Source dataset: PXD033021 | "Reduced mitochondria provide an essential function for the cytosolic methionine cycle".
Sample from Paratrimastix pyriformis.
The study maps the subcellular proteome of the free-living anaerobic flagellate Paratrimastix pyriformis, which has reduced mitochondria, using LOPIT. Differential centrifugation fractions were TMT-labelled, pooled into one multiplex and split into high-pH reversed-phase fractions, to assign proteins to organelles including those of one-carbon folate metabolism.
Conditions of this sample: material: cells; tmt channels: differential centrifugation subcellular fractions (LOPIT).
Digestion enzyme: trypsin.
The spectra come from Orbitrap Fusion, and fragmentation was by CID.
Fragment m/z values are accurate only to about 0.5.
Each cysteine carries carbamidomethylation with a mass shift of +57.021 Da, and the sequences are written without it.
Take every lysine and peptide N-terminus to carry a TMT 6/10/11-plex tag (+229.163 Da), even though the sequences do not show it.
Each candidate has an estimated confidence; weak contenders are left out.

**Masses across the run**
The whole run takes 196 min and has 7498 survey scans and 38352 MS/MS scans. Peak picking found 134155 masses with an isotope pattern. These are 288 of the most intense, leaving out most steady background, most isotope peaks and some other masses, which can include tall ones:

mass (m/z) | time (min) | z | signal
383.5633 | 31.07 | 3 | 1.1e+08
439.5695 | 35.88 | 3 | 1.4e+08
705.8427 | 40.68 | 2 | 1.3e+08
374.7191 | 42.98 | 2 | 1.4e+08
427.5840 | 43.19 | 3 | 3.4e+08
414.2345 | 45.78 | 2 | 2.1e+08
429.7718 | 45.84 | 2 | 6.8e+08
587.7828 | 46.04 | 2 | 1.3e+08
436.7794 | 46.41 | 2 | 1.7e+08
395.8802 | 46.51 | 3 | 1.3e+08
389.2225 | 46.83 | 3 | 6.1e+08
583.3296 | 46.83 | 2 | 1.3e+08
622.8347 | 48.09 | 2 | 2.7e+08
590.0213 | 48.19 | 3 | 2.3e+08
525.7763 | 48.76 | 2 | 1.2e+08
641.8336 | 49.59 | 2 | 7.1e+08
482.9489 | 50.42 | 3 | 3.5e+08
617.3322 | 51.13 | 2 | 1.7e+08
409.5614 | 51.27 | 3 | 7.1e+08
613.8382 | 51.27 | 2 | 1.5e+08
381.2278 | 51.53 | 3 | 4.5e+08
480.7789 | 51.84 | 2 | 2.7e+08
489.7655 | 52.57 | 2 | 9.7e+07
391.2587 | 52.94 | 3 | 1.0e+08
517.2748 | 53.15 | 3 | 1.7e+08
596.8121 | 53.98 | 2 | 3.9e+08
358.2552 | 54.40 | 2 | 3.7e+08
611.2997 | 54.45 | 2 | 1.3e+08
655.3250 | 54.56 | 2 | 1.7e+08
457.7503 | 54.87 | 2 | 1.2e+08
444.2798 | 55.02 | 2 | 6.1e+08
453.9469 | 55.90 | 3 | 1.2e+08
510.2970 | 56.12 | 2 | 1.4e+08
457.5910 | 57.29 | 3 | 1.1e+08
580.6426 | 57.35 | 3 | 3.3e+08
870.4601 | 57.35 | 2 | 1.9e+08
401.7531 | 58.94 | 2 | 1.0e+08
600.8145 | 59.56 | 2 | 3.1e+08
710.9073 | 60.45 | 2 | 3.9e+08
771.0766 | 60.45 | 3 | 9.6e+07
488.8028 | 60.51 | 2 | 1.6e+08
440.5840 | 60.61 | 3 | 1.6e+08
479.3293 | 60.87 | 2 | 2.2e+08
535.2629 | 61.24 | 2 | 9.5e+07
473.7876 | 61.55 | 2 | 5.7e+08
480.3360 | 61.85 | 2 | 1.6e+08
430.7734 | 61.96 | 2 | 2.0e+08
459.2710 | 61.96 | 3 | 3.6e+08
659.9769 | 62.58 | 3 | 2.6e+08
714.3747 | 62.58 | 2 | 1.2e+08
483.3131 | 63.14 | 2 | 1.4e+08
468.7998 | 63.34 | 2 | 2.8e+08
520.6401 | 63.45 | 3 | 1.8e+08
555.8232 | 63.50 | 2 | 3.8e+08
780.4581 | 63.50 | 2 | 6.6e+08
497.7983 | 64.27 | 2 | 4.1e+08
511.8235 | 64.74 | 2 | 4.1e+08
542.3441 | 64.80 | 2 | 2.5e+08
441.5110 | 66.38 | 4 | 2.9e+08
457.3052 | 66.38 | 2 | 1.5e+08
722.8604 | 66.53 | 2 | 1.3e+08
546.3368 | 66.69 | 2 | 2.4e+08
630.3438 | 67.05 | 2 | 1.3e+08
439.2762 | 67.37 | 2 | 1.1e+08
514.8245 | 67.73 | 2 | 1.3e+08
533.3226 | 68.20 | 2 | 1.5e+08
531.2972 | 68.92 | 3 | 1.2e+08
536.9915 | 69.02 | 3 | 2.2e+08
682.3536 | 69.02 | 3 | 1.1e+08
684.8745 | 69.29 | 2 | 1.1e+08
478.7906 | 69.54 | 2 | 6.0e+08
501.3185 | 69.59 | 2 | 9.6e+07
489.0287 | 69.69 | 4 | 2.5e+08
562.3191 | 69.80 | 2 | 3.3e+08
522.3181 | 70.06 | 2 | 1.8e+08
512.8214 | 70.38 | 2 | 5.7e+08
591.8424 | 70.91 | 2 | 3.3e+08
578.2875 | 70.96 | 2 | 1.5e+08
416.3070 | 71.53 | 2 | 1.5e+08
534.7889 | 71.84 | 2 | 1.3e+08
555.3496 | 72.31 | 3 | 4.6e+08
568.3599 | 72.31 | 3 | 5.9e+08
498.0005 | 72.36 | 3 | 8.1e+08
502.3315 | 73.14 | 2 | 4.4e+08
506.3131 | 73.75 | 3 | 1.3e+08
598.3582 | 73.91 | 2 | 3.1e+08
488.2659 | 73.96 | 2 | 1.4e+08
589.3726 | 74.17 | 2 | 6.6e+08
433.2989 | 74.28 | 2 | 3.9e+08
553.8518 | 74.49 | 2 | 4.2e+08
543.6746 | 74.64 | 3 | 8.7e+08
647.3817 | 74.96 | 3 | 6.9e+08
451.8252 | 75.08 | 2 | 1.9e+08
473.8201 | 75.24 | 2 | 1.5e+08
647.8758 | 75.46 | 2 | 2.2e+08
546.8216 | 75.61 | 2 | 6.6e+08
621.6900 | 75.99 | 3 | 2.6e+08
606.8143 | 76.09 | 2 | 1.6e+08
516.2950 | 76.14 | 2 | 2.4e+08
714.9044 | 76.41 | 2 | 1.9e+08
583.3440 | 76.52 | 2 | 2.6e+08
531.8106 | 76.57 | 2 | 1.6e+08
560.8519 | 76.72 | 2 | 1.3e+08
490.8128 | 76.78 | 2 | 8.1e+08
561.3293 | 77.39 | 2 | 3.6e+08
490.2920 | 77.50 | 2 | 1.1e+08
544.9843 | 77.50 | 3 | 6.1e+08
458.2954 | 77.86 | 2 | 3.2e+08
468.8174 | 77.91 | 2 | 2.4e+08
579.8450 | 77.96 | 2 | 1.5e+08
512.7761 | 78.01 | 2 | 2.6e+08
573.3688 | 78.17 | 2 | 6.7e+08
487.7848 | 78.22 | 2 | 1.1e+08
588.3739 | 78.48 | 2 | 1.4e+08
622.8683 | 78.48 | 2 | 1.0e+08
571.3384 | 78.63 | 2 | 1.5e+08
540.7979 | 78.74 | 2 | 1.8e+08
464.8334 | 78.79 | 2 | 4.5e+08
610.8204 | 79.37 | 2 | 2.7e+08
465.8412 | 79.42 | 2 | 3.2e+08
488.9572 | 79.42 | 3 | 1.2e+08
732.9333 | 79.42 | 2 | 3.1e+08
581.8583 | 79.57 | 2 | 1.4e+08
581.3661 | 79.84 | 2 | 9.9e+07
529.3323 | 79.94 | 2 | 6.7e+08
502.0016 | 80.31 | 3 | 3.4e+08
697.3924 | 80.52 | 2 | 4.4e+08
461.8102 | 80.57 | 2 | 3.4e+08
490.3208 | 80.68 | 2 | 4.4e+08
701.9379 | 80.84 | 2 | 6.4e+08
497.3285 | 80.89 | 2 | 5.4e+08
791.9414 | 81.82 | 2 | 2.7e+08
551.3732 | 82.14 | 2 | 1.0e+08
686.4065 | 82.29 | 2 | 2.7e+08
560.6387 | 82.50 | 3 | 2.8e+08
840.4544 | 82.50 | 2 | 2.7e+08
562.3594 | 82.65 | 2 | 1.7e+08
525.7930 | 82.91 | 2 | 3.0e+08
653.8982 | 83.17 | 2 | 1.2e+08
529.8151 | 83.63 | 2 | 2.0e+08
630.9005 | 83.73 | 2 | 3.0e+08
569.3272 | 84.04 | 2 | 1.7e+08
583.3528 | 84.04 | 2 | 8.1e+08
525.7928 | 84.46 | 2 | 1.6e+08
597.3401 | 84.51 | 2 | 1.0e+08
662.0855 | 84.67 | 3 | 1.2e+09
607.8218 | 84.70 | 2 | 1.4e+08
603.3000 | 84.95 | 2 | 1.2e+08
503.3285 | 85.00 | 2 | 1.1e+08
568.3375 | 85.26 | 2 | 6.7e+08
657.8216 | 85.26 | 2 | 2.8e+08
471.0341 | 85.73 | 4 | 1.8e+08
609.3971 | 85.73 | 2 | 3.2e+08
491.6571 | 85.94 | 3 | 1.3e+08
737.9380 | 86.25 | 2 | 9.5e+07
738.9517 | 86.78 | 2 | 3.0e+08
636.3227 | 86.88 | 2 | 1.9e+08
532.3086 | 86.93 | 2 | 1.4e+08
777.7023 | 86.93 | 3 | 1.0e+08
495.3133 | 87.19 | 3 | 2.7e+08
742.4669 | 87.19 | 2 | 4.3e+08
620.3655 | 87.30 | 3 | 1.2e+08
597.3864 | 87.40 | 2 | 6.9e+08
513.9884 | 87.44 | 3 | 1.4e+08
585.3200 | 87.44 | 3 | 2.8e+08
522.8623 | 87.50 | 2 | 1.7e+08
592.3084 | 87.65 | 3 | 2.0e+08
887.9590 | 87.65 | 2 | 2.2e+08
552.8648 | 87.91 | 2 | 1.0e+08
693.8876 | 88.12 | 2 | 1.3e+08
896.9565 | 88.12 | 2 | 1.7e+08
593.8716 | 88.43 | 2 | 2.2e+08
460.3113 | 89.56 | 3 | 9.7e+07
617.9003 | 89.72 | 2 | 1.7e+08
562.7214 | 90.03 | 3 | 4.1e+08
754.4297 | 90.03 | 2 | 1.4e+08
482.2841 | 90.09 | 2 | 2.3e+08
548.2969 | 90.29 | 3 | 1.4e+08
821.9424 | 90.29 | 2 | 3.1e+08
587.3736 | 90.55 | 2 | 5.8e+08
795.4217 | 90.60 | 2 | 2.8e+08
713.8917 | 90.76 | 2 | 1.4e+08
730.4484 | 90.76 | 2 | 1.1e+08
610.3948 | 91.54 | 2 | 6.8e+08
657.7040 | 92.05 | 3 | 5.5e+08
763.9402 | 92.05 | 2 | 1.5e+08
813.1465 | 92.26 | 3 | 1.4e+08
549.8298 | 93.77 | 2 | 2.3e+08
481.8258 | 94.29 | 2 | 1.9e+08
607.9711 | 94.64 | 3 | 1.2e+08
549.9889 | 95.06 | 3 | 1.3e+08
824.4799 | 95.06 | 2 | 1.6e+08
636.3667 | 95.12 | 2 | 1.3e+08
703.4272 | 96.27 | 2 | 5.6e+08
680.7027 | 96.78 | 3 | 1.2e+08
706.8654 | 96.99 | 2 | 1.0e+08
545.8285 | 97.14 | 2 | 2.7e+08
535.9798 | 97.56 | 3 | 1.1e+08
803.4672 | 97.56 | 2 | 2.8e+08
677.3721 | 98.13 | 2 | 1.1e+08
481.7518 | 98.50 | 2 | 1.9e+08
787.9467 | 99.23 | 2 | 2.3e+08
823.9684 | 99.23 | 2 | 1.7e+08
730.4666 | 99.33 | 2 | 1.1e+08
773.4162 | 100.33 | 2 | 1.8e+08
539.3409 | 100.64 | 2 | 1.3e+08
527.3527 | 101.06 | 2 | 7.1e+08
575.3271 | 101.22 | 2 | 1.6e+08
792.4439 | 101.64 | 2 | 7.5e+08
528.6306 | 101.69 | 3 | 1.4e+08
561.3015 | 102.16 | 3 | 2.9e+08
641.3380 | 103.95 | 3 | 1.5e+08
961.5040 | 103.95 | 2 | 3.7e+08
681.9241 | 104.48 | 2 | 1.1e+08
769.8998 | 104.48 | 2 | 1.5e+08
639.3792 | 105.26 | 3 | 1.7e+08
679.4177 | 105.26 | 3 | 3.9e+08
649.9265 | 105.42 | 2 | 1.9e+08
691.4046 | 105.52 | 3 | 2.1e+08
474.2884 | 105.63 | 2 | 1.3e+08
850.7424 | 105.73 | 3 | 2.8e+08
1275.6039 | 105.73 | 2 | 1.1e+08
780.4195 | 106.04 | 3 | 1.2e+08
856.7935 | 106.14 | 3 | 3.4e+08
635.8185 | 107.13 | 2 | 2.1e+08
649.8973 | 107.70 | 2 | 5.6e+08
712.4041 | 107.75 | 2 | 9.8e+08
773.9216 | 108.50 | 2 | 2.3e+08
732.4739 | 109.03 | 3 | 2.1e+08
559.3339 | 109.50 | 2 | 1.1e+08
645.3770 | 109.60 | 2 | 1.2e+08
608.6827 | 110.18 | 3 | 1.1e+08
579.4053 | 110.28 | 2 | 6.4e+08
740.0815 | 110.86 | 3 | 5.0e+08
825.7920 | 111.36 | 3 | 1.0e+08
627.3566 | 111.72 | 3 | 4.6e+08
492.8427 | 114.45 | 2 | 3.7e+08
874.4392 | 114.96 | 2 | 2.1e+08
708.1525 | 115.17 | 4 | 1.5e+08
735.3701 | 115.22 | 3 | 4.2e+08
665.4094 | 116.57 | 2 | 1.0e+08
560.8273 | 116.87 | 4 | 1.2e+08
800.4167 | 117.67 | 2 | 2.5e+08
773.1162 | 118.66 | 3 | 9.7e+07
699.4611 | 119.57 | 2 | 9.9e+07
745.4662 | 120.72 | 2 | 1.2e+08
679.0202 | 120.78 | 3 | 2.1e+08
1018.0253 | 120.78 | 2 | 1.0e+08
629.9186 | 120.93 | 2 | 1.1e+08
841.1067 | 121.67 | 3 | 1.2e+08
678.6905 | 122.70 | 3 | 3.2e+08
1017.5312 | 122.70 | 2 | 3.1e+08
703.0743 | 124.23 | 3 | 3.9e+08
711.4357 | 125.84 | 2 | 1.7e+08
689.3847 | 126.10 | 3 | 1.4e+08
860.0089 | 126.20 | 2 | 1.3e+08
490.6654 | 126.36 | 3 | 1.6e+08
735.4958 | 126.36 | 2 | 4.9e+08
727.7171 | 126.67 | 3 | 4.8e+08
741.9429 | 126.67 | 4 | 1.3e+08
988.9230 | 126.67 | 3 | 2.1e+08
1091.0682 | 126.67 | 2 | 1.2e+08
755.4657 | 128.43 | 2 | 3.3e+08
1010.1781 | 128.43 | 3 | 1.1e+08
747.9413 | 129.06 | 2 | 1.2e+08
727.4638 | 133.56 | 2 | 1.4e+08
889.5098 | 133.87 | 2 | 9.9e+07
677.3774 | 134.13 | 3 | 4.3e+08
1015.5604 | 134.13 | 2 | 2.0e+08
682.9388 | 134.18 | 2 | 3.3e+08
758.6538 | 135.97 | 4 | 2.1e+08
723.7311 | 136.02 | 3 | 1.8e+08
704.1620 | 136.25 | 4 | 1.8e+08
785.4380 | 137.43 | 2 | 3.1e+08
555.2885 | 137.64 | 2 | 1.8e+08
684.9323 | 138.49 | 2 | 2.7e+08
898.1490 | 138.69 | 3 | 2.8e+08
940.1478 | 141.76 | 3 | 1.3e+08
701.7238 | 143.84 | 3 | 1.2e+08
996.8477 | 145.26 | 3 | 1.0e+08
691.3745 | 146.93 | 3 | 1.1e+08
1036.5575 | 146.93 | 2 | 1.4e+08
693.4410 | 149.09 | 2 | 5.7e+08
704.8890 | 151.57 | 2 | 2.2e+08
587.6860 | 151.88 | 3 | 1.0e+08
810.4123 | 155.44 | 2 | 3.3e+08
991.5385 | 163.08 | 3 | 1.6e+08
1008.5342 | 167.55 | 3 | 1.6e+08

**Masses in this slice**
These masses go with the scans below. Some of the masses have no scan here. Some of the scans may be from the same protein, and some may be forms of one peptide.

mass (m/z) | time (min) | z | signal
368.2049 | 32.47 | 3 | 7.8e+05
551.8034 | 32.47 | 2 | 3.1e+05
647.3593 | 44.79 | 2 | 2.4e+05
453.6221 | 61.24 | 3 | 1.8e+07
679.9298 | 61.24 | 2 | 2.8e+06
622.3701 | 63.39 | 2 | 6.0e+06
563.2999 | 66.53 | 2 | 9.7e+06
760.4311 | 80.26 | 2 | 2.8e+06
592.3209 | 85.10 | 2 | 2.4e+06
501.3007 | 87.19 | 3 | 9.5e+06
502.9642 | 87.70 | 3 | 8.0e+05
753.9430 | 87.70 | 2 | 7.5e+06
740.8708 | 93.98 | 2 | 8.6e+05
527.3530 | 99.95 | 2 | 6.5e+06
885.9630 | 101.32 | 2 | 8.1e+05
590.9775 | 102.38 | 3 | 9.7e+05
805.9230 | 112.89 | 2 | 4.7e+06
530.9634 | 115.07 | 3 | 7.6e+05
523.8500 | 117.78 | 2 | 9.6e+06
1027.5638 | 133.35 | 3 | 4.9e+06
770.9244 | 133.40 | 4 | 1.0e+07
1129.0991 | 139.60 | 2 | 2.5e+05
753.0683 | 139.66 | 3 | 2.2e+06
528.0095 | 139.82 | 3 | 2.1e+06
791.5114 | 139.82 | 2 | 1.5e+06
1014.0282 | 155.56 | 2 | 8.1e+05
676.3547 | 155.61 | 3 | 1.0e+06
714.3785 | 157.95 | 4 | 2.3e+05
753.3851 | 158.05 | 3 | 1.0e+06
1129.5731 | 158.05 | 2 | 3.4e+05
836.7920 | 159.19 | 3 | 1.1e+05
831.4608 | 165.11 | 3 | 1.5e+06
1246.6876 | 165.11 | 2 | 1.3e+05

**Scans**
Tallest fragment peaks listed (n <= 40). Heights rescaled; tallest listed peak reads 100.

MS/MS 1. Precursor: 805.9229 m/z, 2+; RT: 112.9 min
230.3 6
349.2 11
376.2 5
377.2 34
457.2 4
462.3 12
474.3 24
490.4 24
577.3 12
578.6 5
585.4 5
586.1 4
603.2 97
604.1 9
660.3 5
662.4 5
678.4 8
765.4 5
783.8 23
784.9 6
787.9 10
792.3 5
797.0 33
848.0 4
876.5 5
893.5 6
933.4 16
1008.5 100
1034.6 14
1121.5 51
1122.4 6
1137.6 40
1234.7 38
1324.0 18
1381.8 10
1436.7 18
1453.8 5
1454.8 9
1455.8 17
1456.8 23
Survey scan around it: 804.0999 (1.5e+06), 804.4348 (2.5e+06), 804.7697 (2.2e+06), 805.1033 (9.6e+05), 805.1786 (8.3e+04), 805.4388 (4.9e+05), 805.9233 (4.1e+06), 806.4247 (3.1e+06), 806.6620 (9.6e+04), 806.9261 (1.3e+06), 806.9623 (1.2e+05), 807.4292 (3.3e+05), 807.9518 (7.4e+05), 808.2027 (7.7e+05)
Plausible peptides:
  FISTGGTDEWIR (prob. 0.99)
Peaks accounted for: b8 (1008.5); y4 (603.2); y10 (1121.5); b9 (1137.6); y11 (1234.7); b1 (377.2); precursor-18^2 (797.0); b2 (490.4); y3 (474.3); b11 (1436.7); y8 (933.4); y9 (1034.6); a2 (462.3); b3 (577.3); a1 (349.2); y4 M+1 (604.1); b4 (678.4); y10 M+1 (1122.4); b7 (893.5); b4-18 (660.3); b6 (792.3); y4-18 (585.4); y3-17 (457.2)

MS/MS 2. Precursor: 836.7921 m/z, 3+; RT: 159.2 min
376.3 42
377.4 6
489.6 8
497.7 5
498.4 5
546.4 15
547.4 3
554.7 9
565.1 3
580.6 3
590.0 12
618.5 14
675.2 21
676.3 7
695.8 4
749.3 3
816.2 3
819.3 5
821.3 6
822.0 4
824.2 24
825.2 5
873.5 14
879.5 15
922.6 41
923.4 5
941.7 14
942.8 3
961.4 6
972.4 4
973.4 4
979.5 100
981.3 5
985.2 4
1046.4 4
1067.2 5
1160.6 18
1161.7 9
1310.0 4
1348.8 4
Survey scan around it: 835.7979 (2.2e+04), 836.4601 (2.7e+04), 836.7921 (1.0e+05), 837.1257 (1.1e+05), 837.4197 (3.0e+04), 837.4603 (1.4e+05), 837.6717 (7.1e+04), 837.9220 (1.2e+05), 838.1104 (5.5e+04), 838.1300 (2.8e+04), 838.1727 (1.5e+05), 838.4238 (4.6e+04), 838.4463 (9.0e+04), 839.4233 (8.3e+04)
Plausible peptides:
  GAPALQGLGLAGLPWLQAGDAM[+15.9949]R (prob. 0.60)
  other (prob. 0.40)
Peaks accounted for: b7 (824.2); b13^2 (675.2); y10 (1160.6); b12^2 (618.5); b16^2 (873.5); b11^2 (590.0); y10 M+1 (1161.7); b10^2 (554.7); b7 M+1 (825.2); y21-18^2 (1067.2); y9-17 (1046.4); b13 (1348.8); y5 (565.1)

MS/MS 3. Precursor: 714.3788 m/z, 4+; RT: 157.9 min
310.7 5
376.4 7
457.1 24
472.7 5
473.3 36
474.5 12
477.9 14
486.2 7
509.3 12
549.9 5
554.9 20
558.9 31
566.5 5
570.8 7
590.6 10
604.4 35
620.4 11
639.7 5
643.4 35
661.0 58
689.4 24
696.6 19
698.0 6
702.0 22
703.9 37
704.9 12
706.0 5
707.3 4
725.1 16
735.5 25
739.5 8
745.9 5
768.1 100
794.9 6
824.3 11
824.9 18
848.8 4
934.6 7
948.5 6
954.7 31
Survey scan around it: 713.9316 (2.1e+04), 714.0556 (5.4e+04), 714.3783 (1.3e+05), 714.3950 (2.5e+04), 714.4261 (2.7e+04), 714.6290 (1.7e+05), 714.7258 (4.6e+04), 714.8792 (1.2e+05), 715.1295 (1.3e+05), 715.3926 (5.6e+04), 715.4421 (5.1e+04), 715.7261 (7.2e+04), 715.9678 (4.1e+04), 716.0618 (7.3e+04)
Plausible peptides:
  DGTGFLQCVLGAPM[+15.9949]IQSVDFPK (prob. 0.90)
Peaks accounted for: y12^2 (768.1); b10^2 (661.0); y10^2 (703.9); y2 (473.3); b9^2 (604.4); y4 (735.5); b11^2 or b5-18 (689.4); b8^2 (554.9); y13^2 (824.9); b12^2 (725.1); y2 M+1 (474.5); y3 (620.4); y11^2 (739.5); y1 (376.4); b7 (948.5); y3^2 (310.7); b5 (707.3)

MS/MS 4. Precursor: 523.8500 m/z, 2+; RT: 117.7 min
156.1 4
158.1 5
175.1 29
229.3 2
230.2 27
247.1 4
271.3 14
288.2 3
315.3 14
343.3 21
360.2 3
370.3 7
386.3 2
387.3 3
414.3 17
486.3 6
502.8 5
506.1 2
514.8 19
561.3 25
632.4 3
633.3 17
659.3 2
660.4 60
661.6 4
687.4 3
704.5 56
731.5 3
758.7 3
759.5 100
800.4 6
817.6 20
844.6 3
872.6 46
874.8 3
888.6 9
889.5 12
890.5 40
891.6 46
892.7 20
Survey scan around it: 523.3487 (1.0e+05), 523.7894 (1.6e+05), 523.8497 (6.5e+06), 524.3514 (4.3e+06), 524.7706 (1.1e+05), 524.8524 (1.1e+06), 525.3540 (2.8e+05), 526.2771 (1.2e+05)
Plausible peptides:
  LAFVVLR (prob. 0.99)
Peaks accounted for: b5 (759.5); b4 (660.4); y6 (704.5); b6 (872.6); y1 (175.1); b3 (561.3); b1 (343.3); precursor-18^2 (514.8); y5 (633.3); b2 (414.3); a1 (315.3); y3-17 (370.3); y4 (486.3); y1-17 (158.1); b4 M+1 (661.6); a6 (844.6); y2 (288.2); y3 (387.3); a5 (731.5); y6-17 (687.4); a4 (632.4); a2 (386.3)

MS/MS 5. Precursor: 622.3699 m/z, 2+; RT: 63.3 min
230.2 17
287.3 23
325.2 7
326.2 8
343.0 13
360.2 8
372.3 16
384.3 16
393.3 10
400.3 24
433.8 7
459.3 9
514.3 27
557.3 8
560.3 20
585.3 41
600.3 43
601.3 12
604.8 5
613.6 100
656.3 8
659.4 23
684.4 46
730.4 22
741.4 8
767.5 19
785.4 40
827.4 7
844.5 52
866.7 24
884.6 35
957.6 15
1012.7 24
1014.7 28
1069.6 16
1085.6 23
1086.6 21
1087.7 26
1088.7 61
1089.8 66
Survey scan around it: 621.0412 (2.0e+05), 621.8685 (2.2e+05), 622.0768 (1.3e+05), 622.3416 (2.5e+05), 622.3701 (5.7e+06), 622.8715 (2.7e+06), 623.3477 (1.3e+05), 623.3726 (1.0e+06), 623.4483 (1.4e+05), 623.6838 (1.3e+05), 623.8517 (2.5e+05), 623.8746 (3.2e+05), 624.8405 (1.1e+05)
Plausible peptides:
  GINAVTVQGR (prob. 0.99)
Peaks accounted for: precursor-18^2 (613.6); y8 (844.5); b5 (684.4); b4 (585.3); b6 (785.4); b7 (884.6); b3 (514.3); b8 (1012.7); b2 (400.3); b1 (287.3); y6 (659.4); y7 (730.4); y5 (560.3); b6-18 (767.5); a2 (372.3); b9 (1069.6); y9 (957.6); y4 (459.3); a4 (557.3); a5 (656.3); y3 (360.2); y8-17 (827.4)

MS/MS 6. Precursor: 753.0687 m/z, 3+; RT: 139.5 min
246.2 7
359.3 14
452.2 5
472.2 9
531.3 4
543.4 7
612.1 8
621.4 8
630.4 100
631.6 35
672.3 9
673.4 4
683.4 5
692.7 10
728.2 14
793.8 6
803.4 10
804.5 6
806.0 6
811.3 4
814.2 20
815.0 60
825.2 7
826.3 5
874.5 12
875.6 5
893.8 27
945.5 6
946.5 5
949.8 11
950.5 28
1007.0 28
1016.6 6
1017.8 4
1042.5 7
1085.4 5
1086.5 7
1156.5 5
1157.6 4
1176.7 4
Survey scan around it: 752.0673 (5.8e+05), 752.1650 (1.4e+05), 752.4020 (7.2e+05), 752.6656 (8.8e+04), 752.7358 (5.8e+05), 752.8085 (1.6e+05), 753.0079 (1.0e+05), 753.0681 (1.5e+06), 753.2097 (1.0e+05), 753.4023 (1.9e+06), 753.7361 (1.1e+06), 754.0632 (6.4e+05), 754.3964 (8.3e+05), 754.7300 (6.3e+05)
Plausible peptides:
  STLVPPEQCAAAMEALLAR (prob. 0.99)
Peaks accounted for: b4 (630.4); b4 M+1 (631.6); b17^2 (1007.0); b15^2 (893.8); y15^2 (814.2); y3 (359.3); b12^2 (728.2); y8 (874.5); b16^2 (949.8); y7 (803.4); b11^2 (692.7); y6 (672.3); y4 (472.2); b9^2 (621.4); y5 (543.4); y2 (246.2); y9 (945.5); y10 (1016.6); y7 M+1 (804.5); b11-18^2 (683.4); y8 M+1 (875.6); b3 (531.3); y6 M+1 (673.4); y11 (1176.7)

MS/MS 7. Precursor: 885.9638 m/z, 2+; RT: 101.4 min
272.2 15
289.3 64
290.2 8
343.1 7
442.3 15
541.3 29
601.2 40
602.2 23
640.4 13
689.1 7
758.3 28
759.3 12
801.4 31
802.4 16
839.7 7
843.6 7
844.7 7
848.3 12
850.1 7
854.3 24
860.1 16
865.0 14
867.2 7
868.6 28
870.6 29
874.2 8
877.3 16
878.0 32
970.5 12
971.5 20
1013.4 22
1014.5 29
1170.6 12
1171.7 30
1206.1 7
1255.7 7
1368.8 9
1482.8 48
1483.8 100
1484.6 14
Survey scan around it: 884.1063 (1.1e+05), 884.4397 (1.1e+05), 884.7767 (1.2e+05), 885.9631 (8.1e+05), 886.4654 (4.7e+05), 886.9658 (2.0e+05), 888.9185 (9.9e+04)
Plausible peptides:
  ANADSLPDQLLN[+0.9840]NR (prob. 0.45)
  ANADSLPDQ[+0.9840]LLNNR (prob. 0.15)
  other (prob. 0.40)
Peaks accounted for, taking the likeliest candidate: y2 (289.3); b12 (1482.8); b4 (601.2); b6 (801.4); y6 (758.3); b8 (1013.4); b6 M+1 (802.4); y2-17 (272.2); y10 (1170.6); y8 (970.5); y6 M+1 (759.3)

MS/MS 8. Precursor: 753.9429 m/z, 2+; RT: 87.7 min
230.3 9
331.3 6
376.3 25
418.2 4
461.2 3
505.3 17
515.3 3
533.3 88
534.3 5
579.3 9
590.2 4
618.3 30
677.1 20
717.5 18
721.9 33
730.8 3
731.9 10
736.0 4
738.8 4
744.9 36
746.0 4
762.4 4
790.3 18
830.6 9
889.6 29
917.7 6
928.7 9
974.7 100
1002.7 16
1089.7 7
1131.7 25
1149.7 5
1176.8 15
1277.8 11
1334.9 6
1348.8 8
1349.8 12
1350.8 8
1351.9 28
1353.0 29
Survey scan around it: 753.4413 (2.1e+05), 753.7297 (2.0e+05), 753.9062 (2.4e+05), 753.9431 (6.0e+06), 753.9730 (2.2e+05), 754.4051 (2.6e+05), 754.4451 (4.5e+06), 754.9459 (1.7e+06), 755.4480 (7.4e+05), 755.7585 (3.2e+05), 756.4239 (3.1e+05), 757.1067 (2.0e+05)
Plausible peptides:
  TSDGSLVLEK (prob. 0.99)
Peaks accounted for: y7 (974.7); b3 (533.3); precursor-18^2 (744.9); y3 (618.3); b7 (889.6); b9 (1131.7); y1 (376.3); y4 (717.5); b6 (790.3); y2 or a3 (505.3); b8 (1002.7); y9 (1176.8); y5 (830.6); y8 (1089.7); b1 (331.3); y6 (917.7); b3 M+1 (534.3); b2 (418.2); b4 (590.2); a6 (762.4); b3-18 (515.3)

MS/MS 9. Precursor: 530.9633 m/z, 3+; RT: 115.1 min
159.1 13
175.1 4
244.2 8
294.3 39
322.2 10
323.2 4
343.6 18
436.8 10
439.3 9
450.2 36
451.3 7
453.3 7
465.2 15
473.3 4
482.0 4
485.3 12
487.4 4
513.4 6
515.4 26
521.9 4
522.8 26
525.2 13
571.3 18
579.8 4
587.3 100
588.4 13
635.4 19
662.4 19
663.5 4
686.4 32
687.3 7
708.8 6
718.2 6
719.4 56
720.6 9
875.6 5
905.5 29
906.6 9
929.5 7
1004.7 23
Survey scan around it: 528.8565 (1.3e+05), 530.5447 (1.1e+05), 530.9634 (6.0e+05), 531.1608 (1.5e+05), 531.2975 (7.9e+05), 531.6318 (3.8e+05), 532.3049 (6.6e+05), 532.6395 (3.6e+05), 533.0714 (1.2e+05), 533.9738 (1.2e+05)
Plausible peptides:
  VSVFGWVHQFR (prob. 0.99)
Peaks accounted for: y4 (587.3); b5 (719.4); y4^2 (294.3); y3 (450.2); y5 (686.4); b6 (905.5); b3 (515.4); b9^2 (635.4); b4 (662.4); y5^2 (343.6); b8^2 (571.3); y7^2 (465.2); precursor-18^3 (525.2); imm W (159.1); y6^2 (436.8); y2 (322.2); b6 M+1 (906.6); b6^2 (453.3); y3 M+1 (451.3); y7 (929.5); y5 M+1 (687.3); b10^2 (708.8); a3 (487.4); b4 M+1 (663.5); y1 (175.1)

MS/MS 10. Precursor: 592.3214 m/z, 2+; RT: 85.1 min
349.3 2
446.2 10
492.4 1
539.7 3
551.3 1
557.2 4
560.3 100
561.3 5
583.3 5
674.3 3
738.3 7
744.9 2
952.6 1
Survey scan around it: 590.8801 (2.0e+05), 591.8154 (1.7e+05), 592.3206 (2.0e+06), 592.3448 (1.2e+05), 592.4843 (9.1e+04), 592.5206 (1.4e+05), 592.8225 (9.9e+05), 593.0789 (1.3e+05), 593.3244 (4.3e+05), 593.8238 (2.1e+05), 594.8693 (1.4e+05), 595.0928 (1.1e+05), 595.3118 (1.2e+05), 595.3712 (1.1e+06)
Plausible peptides:
  FM[+15.9949]VDTIGR (prob. 0.85)
  other (prob. 0.15)
Peaks accounted for: y4 (446.2); b4 (738.3); precursor-18^2 (583.3); a1 (349.3); b6 (952.6)

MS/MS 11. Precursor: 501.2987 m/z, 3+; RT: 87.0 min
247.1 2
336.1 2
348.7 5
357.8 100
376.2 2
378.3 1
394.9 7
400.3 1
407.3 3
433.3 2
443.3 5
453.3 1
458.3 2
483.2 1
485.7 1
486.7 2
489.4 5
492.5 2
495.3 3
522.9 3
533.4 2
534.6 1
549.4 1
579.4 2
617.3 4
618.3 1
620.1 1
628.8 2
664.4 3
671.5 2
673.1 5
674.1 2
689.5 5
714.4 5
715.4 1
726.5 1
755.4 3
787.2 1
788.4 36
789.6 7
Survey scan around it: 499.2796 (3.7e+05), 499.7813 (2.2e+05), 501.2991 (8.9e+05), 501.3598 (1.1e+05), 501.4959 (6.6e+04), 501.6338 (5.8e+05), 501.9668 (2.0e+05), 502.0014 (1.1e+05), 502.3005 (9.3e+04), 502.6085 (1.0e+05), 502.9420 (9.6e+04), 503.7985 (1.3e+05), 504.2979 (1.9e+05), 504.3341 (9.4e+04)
Plausible peptides:
  CVSIVPPSGK (prob. 0.99)
Peaks accounted for: y5^2 (357.8); b5 (788.4); b5^2 (394.9); y5 (714.4); b6^2 (443.3); y5-18^2 (348.7); b4 (689.5); y4 (617.3); y6^2 (407.3); y1 (376.2); y4 M+1 (618.3); y5 M+1 (715.4)

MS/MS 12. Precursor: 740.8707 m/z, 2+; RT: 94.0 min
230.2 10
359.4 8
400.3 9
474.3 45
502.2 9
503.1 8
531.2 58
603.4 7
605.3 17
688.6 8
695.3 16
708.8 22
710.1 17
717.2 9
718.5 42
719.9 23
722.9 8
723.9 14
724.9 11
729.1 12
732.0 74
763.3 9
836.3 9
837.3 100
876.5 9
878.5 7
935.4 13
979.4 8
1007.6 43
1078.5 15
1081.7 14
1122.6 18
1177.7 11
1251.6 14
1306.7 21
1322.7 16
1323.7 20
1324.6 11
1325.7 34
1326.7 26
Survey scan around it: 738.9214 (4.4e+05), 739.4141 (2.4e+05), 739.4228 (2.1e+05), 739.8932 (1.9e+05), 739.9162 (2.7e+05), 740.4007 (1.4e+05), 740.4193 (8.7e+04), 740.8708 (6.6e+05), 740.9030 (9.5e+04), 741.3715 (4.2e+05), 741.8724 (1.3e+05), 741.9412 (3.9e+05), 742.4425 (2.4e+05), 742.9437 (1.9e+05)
Plausible peptides:
  EDMICTVVER (prob. 0.99)
Peaks accounted for: precursor-18^2 (732.0); b2 (474.3); y8 (1007.6); b4 (718.5); b9 (1306.7); y9 (1122.6); b3 (605.3); b7 (1078.5); b8 (1177.7); y4 (502.2); y7 (876.5); y6 (763.3); b6 (979.4); b1 (359.4); b5 (878.5); y5 (603.4)

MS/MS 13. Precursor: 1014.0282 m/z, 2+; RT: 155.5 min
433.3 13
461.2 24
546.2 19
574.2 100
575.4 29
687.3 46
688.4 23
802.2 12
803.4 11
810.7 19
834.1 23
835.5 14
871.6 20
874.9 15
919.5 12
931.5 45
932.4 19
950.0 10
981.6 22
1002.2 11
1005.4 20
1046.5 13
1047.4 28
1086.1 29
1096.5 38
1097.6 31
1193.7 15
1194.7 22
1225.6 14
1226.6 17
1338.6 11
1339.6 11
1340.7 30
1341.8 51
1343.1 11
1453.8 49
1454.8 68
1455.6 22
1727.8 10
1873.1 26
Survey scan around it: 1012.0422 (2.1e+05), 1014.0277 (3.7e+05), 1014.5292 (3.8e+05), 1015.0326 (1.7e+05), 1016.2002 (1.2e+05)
Plausible peptides:
  ACIIFFDEIDAIGGTR (prob. 0.99)
Peaks accounted for: y6 or b3 (574.2); y13 (1453.8); b4 (687.3); y9 (931.5); b7 (1096.5); b7 M+1 (1097.6); y12 (1340.7); b2 (461.2); b4 M+1 (688.4); b6 (981.6); a3 (546.2); y9 M+1 (932.4); y11 (1193.7); b8 (1225.6); y10 (1046.5); a2 (433.3); b9 (1338.6); b9 M+1 (1339.6)

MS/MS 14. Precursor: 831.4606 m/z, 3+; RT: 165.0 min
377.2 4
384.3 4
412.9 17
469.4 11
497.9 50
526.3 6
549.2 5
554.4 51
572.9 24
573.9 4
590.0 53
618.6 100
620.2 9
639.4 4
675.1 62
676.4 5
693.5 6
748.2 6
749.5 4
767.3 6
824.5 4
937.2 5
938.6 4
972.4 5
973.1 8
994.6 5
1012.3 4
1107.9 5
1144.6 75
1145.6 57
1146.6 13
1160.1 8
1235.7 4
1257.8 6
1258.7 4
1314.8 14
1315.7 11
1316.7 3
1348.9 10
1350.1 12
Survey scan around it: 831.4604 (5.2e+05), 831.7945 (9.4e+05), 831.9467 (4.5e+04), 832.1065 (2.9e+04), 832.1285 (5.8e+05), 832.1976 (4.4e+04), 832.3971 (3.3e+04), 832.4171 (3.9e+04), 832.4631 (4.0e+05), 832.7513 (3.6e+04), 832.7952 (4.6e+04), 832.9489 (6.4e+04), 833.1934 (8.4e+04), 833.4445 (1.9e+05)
Plausible peptides:
  GAPALQGLGLAGLPWLQAGDAMR (prob. 0.99)
Peaks accounted for: b12^2 (618.6); y10 (1144.6); b13^2 (675.1); y10 M+1 (1145.6); b11^2 (590.0); b10^2 (554.4); b9^2 (497.9); y10^2 (572.9); b7^2 (412.9); y12 (1314.8); b8^2 (469.4); y12 M+1 (1315.7); b13 (1348.9); y6 (620.2); y7 (748.2); b6 (767.3); y13^2 (693.5); b4 (526.3); y11 (1257.8); y5 (549.2); b9 (994.6); b5 (639.4); b12 (1235.7); y11 M+1 (1258.7); b7 (824.5); y3 (377.2); b6-18 (749.5)

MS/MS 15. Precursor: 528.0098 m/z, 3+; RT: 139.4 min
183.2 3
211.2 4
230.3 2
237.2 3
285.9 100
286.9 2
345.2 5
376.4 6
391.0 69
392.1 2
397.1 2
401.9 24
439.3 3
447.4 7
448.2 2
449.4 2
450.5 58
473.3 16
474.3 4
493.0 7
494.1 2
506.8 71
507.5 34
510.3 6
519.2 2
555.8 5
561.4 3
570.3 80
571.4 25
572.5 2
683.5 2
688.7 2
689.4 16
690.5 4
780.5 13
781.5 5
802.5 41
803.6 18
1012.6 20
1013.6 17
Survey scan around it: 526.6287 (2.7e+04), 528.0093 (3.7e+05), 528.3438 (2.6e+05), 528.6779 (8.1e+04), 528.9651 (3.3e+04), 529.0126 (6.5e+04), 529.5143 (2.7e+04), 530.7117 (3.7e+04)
Plausible peptides:
  FAIQLPLPPK (prob. 0.99)
Peaks accounted for: y3^2 (285.9); y3 (570.3); b7^2 (506.8); y5^2 (391.0); b6^2 (450.5); b5 (802.5); y3 M+1 (571.4); b5^2 (401.9); b7 (1012.6); b5 M+1 (803.6); b4 (689.4); y2 (473.3); y5 (780.5); y6^2 (447.4); y1 (376.4); b8^2 (555.8); b4^2 (345.2); y5 M+1 (781.5); b4 M+1 (690.5); y2 M+1 (474.3); b3 (561.4); y2^2 (237.2); y4 (683.5)

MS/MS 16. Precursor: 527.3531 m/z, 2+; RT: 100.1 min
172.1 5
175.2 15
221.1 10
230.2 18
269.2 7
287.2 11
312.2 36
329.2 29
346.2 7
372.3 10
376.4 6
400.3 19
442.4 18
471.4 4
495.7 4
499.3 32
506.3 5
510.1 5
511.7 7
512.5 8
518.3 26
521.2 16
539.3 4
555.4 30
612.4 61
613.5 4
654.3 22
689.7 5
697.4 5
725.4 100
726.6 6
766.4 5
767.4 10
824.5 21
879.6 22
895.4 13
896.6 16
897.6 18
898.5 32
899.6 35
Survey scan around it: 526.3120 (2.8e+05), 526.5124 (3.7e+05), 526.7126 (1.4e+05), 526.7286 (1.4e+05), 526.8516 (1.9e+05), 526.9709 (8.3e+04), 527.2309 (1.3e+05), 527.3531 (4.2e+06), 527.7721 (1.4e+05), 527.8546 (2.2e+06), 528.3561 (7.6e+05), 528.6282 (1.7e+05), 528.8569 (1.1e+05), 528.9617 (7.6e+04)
Plausible peptides:
  GLVLLPGR (prob. 0.95)
Peaks accounted for: b5 (725.4); b4 (612.4); b3 (499.3); y5 (555.4); y3 (329.2); precursor-18^2 (518.3); b7 (879.6); y6 (654.3); b2 (400.3); y4 (442.4); y1 (175.2); b1 (287.2); a2 (372.3); y7 (767.4); b5 M+1 (726.6); b4 M+1 (613.5); a3 (471.4)

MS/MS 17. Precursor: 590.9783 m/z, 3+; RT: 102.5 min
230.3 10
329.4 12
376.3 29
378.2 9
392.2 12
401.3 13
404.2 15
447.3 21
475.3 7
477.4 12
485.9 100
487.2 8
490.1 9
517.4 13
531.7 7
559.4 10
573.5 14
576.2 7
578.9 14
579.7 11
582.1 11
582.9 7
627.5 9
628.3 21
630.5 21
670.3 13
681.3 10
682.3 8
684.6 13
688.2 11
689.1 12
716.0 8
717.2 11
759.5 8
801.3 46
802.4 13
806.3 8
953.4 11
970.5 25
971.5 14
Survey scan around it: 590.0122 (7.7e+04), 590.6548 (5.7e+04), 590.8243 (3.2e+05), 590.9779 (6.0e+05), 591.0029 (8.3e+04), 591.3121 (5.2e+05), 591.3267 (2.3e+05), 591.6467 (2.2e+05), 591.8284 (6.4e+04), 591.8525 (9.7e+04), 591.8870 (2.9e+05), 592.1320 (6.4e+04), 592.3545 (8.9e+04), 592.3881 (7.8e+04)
Plausible peptides:
  ANADSLPDQLLNN[+0.9840]R (prob. 0.70)
  ANADSLPDQLLN[+0.9840]NR (prob. 0.15)
  other (prob. 0.15)
Peaks accounted for, taking the likeliest candidate: y8^2 (485.9); b6 (801.3); y8 (970.5); y5 (630.5); b10^2 (628.3); y3 (404.2); y8 M+1 (971.5); b11^2 (684.6); b6 M+1 (802.4); y4 (517.4); b5 (688.2)

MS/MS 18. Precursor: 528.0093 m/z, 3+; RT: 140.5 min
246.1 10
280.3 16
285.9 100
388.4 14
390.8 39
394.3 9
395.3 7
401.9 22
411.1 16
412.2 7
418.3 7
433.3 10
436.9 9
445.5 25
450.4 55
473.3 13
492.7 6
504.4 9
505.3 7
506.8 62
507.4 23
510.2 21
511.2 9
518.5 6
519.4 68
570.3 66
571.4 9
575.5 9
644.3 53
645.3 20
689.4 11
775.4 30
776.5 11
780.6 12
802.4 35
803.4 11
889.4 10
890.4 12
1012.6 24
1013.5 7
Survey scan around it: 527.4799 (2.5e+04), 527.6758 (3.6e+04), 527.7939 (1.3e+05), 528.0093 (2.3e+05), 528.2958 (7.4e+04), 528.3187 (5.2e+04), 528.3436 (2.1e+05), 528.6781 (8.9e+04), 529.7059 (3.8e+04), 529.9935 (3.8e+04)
The same precursor as scan 15. The peaks in common include scan 15's b6^2, b7, b7^2, y2, y3, y3^2, y5 and y5^2.
Plausible peptides:
  FAIQLPLPPK (prob. 0.99)
Peaks accounted for: y3^2 (285.9); y3 (570.3); b7^2 (506.8); b6^2 (450.4); y5^2 (390.8); b5 (802.4); b7 (1012.6); b5^2 (401.9); y2 (473.3); y5 (780.6); b5 M+1 (803.4); b4 (689.4); y3 M+1 (571.4); b7 M+1 (1013.5)

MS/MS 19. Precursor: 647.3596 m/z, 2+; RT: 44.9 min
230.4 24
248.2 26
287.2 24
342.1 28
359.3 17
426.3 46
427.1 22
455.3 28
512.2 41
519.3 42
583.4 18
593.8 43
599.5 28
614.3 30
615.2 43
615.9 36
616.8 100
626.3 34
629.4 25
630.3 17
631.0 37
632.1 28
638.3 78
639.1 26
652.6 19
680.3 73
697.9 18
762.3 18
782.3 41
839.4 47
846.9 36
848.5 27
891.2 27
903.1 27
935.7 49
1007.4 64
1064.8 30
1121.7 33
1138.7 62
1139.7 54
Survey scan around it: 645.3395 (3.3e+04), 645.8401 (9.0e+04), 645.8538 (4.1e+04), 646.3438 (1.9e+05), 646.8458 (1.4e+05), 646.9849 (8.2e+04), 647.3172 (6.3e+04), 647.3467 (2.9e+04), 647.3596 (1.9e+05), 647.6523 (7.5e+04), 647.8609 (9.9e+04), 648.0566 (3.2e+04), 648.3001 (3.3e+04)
Plausible peptides:
  GPAGPAPASPSR (prob. 0.99)
Peaks accounted for: precursor-18^2 (638.3); b6 (680.3); y11 (1007.4); y9 (839.4); b4 (512.2); y8 (782.3); y6 (614.3); y3-17 (342.1); b3 (455.3); b8 (848.5); b1 (287.2); y3 (359.3)

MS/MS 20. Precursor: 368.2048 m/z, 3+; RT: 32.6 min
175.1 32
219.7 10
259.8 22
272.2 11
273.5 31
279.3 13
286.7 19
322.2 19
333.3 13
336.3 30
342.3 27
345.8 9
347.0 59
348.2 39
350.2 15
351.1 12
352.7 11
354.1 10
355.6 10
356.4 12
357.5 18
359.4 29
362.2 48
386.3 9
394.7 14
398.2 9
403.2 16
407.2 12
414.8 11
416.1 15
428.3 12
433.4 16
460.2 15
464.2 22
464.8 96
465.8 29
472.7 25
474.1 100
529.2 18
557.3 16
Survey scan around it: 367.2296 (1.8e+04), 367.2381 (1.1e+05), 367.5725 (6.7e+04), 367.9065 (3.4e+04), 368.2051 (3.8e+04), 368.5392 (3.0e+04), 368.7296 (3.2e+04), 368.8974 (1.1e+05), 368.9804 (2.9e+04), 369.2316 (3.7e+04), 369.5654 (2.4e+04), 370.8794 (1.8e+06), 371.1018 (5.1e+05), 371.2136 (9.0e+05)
Plausible peptides:
  RCPGLDR (prob. 0.98)
Peaks accounted for: b6^2 (464.8); precursor-18^3 (362.2); y1 (175.1); b2^2 (273.5); y6^2 (359.4); b3^2 (322.2); y5 (557.3); y3 (403.2); y4 (460.2); y5^2 (279.3); b5^2 (407.2); b1 (386.3)

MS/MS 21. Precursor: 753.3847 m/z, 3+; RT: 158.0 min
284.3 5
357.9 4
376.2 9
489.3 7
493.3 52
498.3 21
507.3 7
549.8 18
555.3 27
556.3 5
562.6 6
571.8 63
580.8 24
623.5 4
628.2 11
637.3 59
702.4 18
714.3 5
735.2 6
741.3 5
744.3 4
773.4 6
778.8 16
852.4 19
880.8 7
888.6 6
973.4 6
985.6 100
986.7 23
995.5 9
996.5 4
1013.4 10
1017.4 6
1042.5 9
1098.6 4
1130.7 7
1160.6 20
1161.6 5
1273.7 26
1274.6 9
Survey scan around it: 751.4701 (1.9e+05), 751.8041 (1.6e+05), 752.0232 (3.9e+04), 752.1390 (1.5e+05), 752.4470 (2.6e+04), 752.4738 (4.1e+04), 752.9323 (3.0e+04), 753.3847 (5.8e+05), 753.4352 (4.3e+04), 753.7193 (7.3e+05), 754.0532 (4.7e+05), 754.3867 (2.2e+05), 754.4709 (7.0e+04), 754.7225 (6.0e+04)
Plausible peptides:
  M[+15.9949]FSEDGTFLPDAFGPLLR (prob. 0.90)
Peaks accounted for: y9 (985.6); b9^2 (637.3); y9^2 (493.3); y5 (555.3); b9 (1273.7); b8^2 (580.8); y9 M+1 (986.7); y4 (498.3); b8 (1160.6); b13^2 (852.4); y6 or y13^2 (702.4); y10^2 (549.8); b12^2 (778.8); b7 (1013.4); b9 M+1 (1274.6); b7-18 (995.5); b17^2 (1042.5); b14^2 (880.8); y7 (773.4); y8 (888.6); y5 M+1 (556.3); b8 M+1 (1161.6); y11^2 (623.5); y10 (1098.6); b7-18 M+1 (996.5)

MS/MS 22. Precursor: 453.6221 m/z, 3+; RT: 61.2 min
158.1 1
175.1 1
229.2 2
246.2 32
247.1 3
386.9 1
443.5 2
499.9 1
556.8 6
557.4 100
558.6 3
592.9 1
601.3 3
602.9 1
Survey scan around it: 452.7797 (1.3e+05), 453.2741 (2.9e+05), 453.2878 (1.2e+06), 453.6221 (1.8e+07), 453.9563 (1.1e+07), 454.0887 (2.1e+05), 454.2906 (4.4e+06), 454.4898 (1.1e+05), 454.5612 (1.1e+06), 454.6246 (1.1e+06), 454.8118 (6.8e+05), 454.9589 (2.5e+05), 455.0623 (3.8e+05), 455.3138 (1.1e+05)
Plausible peptides:
  KANILDAR (prob. 0.99)
Peaks accounted for: b6^2 (557.4); y2 (246.2)

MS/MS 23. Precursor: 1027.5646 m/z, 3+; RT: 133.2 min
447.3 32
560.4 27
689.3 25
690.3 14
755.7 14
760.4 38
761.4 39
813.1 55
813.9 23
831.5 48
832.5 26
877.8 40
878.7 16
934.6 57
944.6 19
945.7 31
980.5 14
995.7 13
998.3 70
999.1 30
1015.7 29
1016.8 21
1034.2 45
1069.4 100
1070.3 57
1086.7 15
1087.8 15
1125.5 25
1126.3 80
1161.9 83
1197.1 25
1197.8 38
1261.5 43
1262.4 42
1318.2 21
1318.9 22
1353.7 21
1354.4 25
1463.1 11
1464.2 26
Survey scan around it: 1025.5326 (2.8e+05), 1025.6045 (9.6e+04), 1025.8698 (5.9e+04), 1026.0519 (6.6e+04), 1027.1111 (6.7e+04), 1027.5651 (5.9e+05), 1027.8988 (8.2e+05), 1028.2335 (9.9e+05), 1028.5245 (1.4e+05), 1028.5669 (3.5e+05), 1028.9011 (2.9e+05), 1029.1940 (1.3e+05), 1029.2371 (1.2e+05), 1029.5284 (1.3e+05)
Plausible peptides:
  GSYEKPPYEDELQAALAAEIAK (prob. 0.99)
Peaks accounted for: b15^2 (1069.4); b13^2 (998.3); b10^2 (813.1); y6 (831.5); b19^2 (1261.5); b11^2 (877.8); y5 (760.4); y2 (447.3); y8 (1015.7); y3 (560.4); y6 M+1 (832.5); y20^2 (1354.4); y4 (689.3); b16^2 (1125.5); b21^2 (1353.7); y8 M+1 (1016.8); y7 (944.6); y9 (1086.7); y4 M+1 (690.3); b9^2 (755.7)

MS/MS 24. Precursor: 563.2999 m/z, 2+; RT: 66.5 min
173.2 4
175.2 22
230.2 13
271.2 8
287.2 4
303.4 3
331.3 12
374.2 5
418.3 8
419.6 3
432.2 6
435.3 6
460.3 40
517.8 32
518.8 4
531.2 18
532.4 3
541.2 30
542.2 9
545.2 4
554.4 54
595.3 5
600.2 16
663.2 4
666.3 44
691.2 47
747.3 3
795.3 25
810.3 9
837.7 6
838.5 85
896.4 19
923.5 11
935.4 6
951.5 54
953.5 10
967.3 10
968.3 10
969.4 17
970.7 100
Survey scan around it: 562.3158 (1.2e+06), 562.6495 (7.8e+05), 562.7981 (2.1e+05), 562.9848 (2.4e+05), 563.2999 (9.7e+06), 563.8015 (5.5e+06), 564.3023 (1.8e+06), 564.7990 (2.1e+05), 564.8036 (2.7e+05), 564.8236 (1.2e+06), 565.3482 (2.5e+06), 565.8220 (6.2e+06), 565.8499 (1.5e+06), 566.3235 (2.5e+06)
Plausible peptides:
  TEACFIR (prob. 0.99)
Peaks accounted for: b5 (838.5); precursor-18^2 (554.4); b6 (951.5); b4 (691.2); y5 (666.3); b2 (460.3); y6 (795.3); y1 (175.2); b3 (531.2); b1 (331.3); a6 (923.5); y2-17 (271.2); y3-17 (418.3); y3 (435.3); a2 (432.2); y4 (595.3); b3 M+1 (532.4); a1 (303.4)

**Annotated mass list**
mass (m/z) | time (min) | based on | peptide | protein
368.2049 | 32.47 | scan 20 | RCPGLDR | Leucine-rich repeat and WD repeat-containing protein 1 (A0ABQ8UNY5)
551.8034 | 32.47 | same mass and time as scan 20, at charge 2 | RCPGLDR | Leucine-rich repeat and WD repeat-containing protein 1 (A0ABQ8UNY5)
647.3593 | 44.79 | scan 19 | GPAGPAPASPSR | Leucine-rich repeat and WD repeat-containing protein 1 (A0ABQ8UNY5)
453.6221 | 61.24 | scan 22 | KANILDAR | Signal peptidase complex subunit 2 (A0ABQ8UFU5)
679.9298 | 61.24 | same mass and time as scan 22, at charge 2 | KANILDAR | Signal peptidase complex subunit 2 (A0ABQ8UFU5)
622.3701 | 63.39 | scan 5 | GINAVTVQGR | Leucine-rich repeat and WD repeat-containing protein 1 (A0ABQ8UNY5)
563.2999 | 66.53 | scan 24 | TEACFIR | 26S proteasome regulatory subunit 7 (A0ABQ8U9I3)
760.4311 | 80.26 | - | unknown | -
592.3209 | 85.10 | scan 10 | FM[+15.9949]VDTIGR | asparagine--tRNA ligase (A0ABQ8UDE5)
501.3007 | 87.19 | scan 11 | CVSIVPPSGK | 26S proteasome regulatory subunit 7 (A0ABQ8U9I3)
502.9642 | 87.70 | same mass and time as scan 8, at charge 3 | TSDGSLVLEK | Leucine-rich repeat and WD repeat-containing protein 1 (A0ABQ8UNY5)
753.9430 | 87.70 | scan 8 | TSDGSLVLEK | Leucine-rich repeat and WD repeat-containing protein 1 (A0ABQ8UNY5)
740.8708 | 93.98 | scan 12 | EDMICTVVER | asparagine--tRNA ligase (A0ABQ8UDE5)
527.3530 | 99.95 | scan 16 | GLVLLPGR | Leucine-rich repeat and WD repeat-containing protein 1 (A0ABQ8UNY5)
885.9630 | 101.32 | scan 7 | ANADSLPDQLLN[+0.9840]NR (only a guess) | asparagine--tRNA ligase (A0ABQ8UDE5), if the peptide is right
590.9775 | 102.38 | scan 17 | ANADSLPDQLLNN[+0.9840]R (site uncertain) | asparagine--tRNA ligase (A0ABQ8UDE5)
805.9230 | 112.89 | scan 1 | FISTGGTDEWIR | Leucine-rich repeat and WD repeat-containing protein 1 (A0ABQ8UNY5)
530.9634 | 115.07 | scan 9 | VSVFGWVHQFR | asparagine--tRNA ligase (A0ABQ8UDE5)
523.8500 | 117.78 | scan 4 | LAFVVLR | asparagine--tRNA ligase (A0ABQ8UDE5)
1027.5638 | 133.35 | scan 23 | GSYEKPPYEDELQAALAAEIAK | asparagine--tRNA ligase (A0ABQ8UDE5)
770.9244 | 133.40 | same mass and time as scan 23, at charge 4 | GSYEKPPYEDELQAALAAEIAK | asparagine--tRNA ligase (A0ABQ8UDE5)
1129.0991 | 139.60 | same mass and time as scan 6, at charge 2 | STLVPPEQCAAAMEALLAR | Leucine-rich repeat and WD repeat-containing protein 1 (A0ABQ8UNY5)
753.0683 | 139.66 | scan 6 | STLVPPEQCAAAMEALLAR | Leucine-rich repeat and WD repeat-containing protein 1 (A0ABQ8UNY5)
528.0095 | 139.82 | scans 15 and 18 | FAIQLPLPPK | 26S proteasome regulatory subunit 7 (A0ABQ8U9I3)
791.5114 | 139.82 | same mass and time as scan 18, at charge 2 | FAIQLPLPPK | 26S proteasome regulatory subunit 7 (A0ABQ8U9I3)
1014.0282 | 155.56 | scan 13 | ACIIFFDEIDAIGGTR | 26S proteasome regulatory subunit 7 (A0ABQ8U9I3)
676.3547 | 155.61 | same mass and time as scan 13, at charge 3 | ACIIFFDEIDAIGGTR | 26S proteasome regulatory subunit 7 (A0ABQ8U9I3)
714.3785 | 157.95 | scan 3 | DGTGFLQCVLGAPM[+15.9949]IQSVDFPK | asparagine--tRNA ligase (A0ABQ8UDE5)
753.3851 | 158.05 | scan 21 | M[+15.9949]FSEDGTFLPDAFGPLLR | Signal peptidase complex subunit 2 (A0ABQ8UFU5)
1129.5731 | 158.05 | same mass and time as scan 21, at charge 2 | M[+15.9949]FSEDGTFLPDAFGPLLR | Signal peptidase complex subunit 2 (A0ABQ8UFU5)
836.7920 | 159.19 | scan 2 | GAPALQGLGLAGLPWLQAGDAM[+15.9949]R (uncertain) | Leucine-rich repeat and WD repeat-containing protein 1 (A0ABQ8UNY5), if the peptide is right
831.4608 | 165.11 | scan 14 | GAPALQGLGLAGLPWLQAGDAMR | Leucine-rich repeat and WD repeat-containing protein 1 (A0ABQ8UNY5)
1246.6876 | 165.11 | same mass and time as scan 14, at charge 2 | GAPALQGLGLAGLPWLQAGDAMR | Leucine-rich repeat and WD repeat-containing protein 1 (A0ABQ8UNY5)

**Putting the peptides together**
- Scans 1, 5, 6, 8, 14, 16, 19 and 20: 8 peptides of Leucine-rich repeat and WD repeat-containing protein 1 (PAPYR_3887, A0ABQ8UNY5). These scans cover residues 51-72, 123-132, 523-549, 850-856, 884-895 and 941-963 of its 1120 residues. Scan 2 may belong here too.
- Scans 3, 4, 9, 10, 12, 17 and 23: 7 peptides of asparagine--tRNA ligase (PAPYR_7293, A0ABQ8UDE5). These scans cover residues 29-50, 123-133, 139-167, 211-224, 346-355 and 418-425 of its 540 residues. Scan 7 may belong here too.
- Scans 11, 13, 15, 18 and 24: 4 peptides of 26S proteasome regulatory subunit 7 (PAPYR_10543, A0ABQ8U9I3). These scans cover residues 90-99, 189-198, 275-281 and 311-326 of its 475 residues.
- Scans 21 and 22: 2 peptides of Signal peptidase complex subunit 2 (PAPYR_6265, A0ABQ8UFU5). These scans cover residues 9-16 and 146-163 of its 175 residues.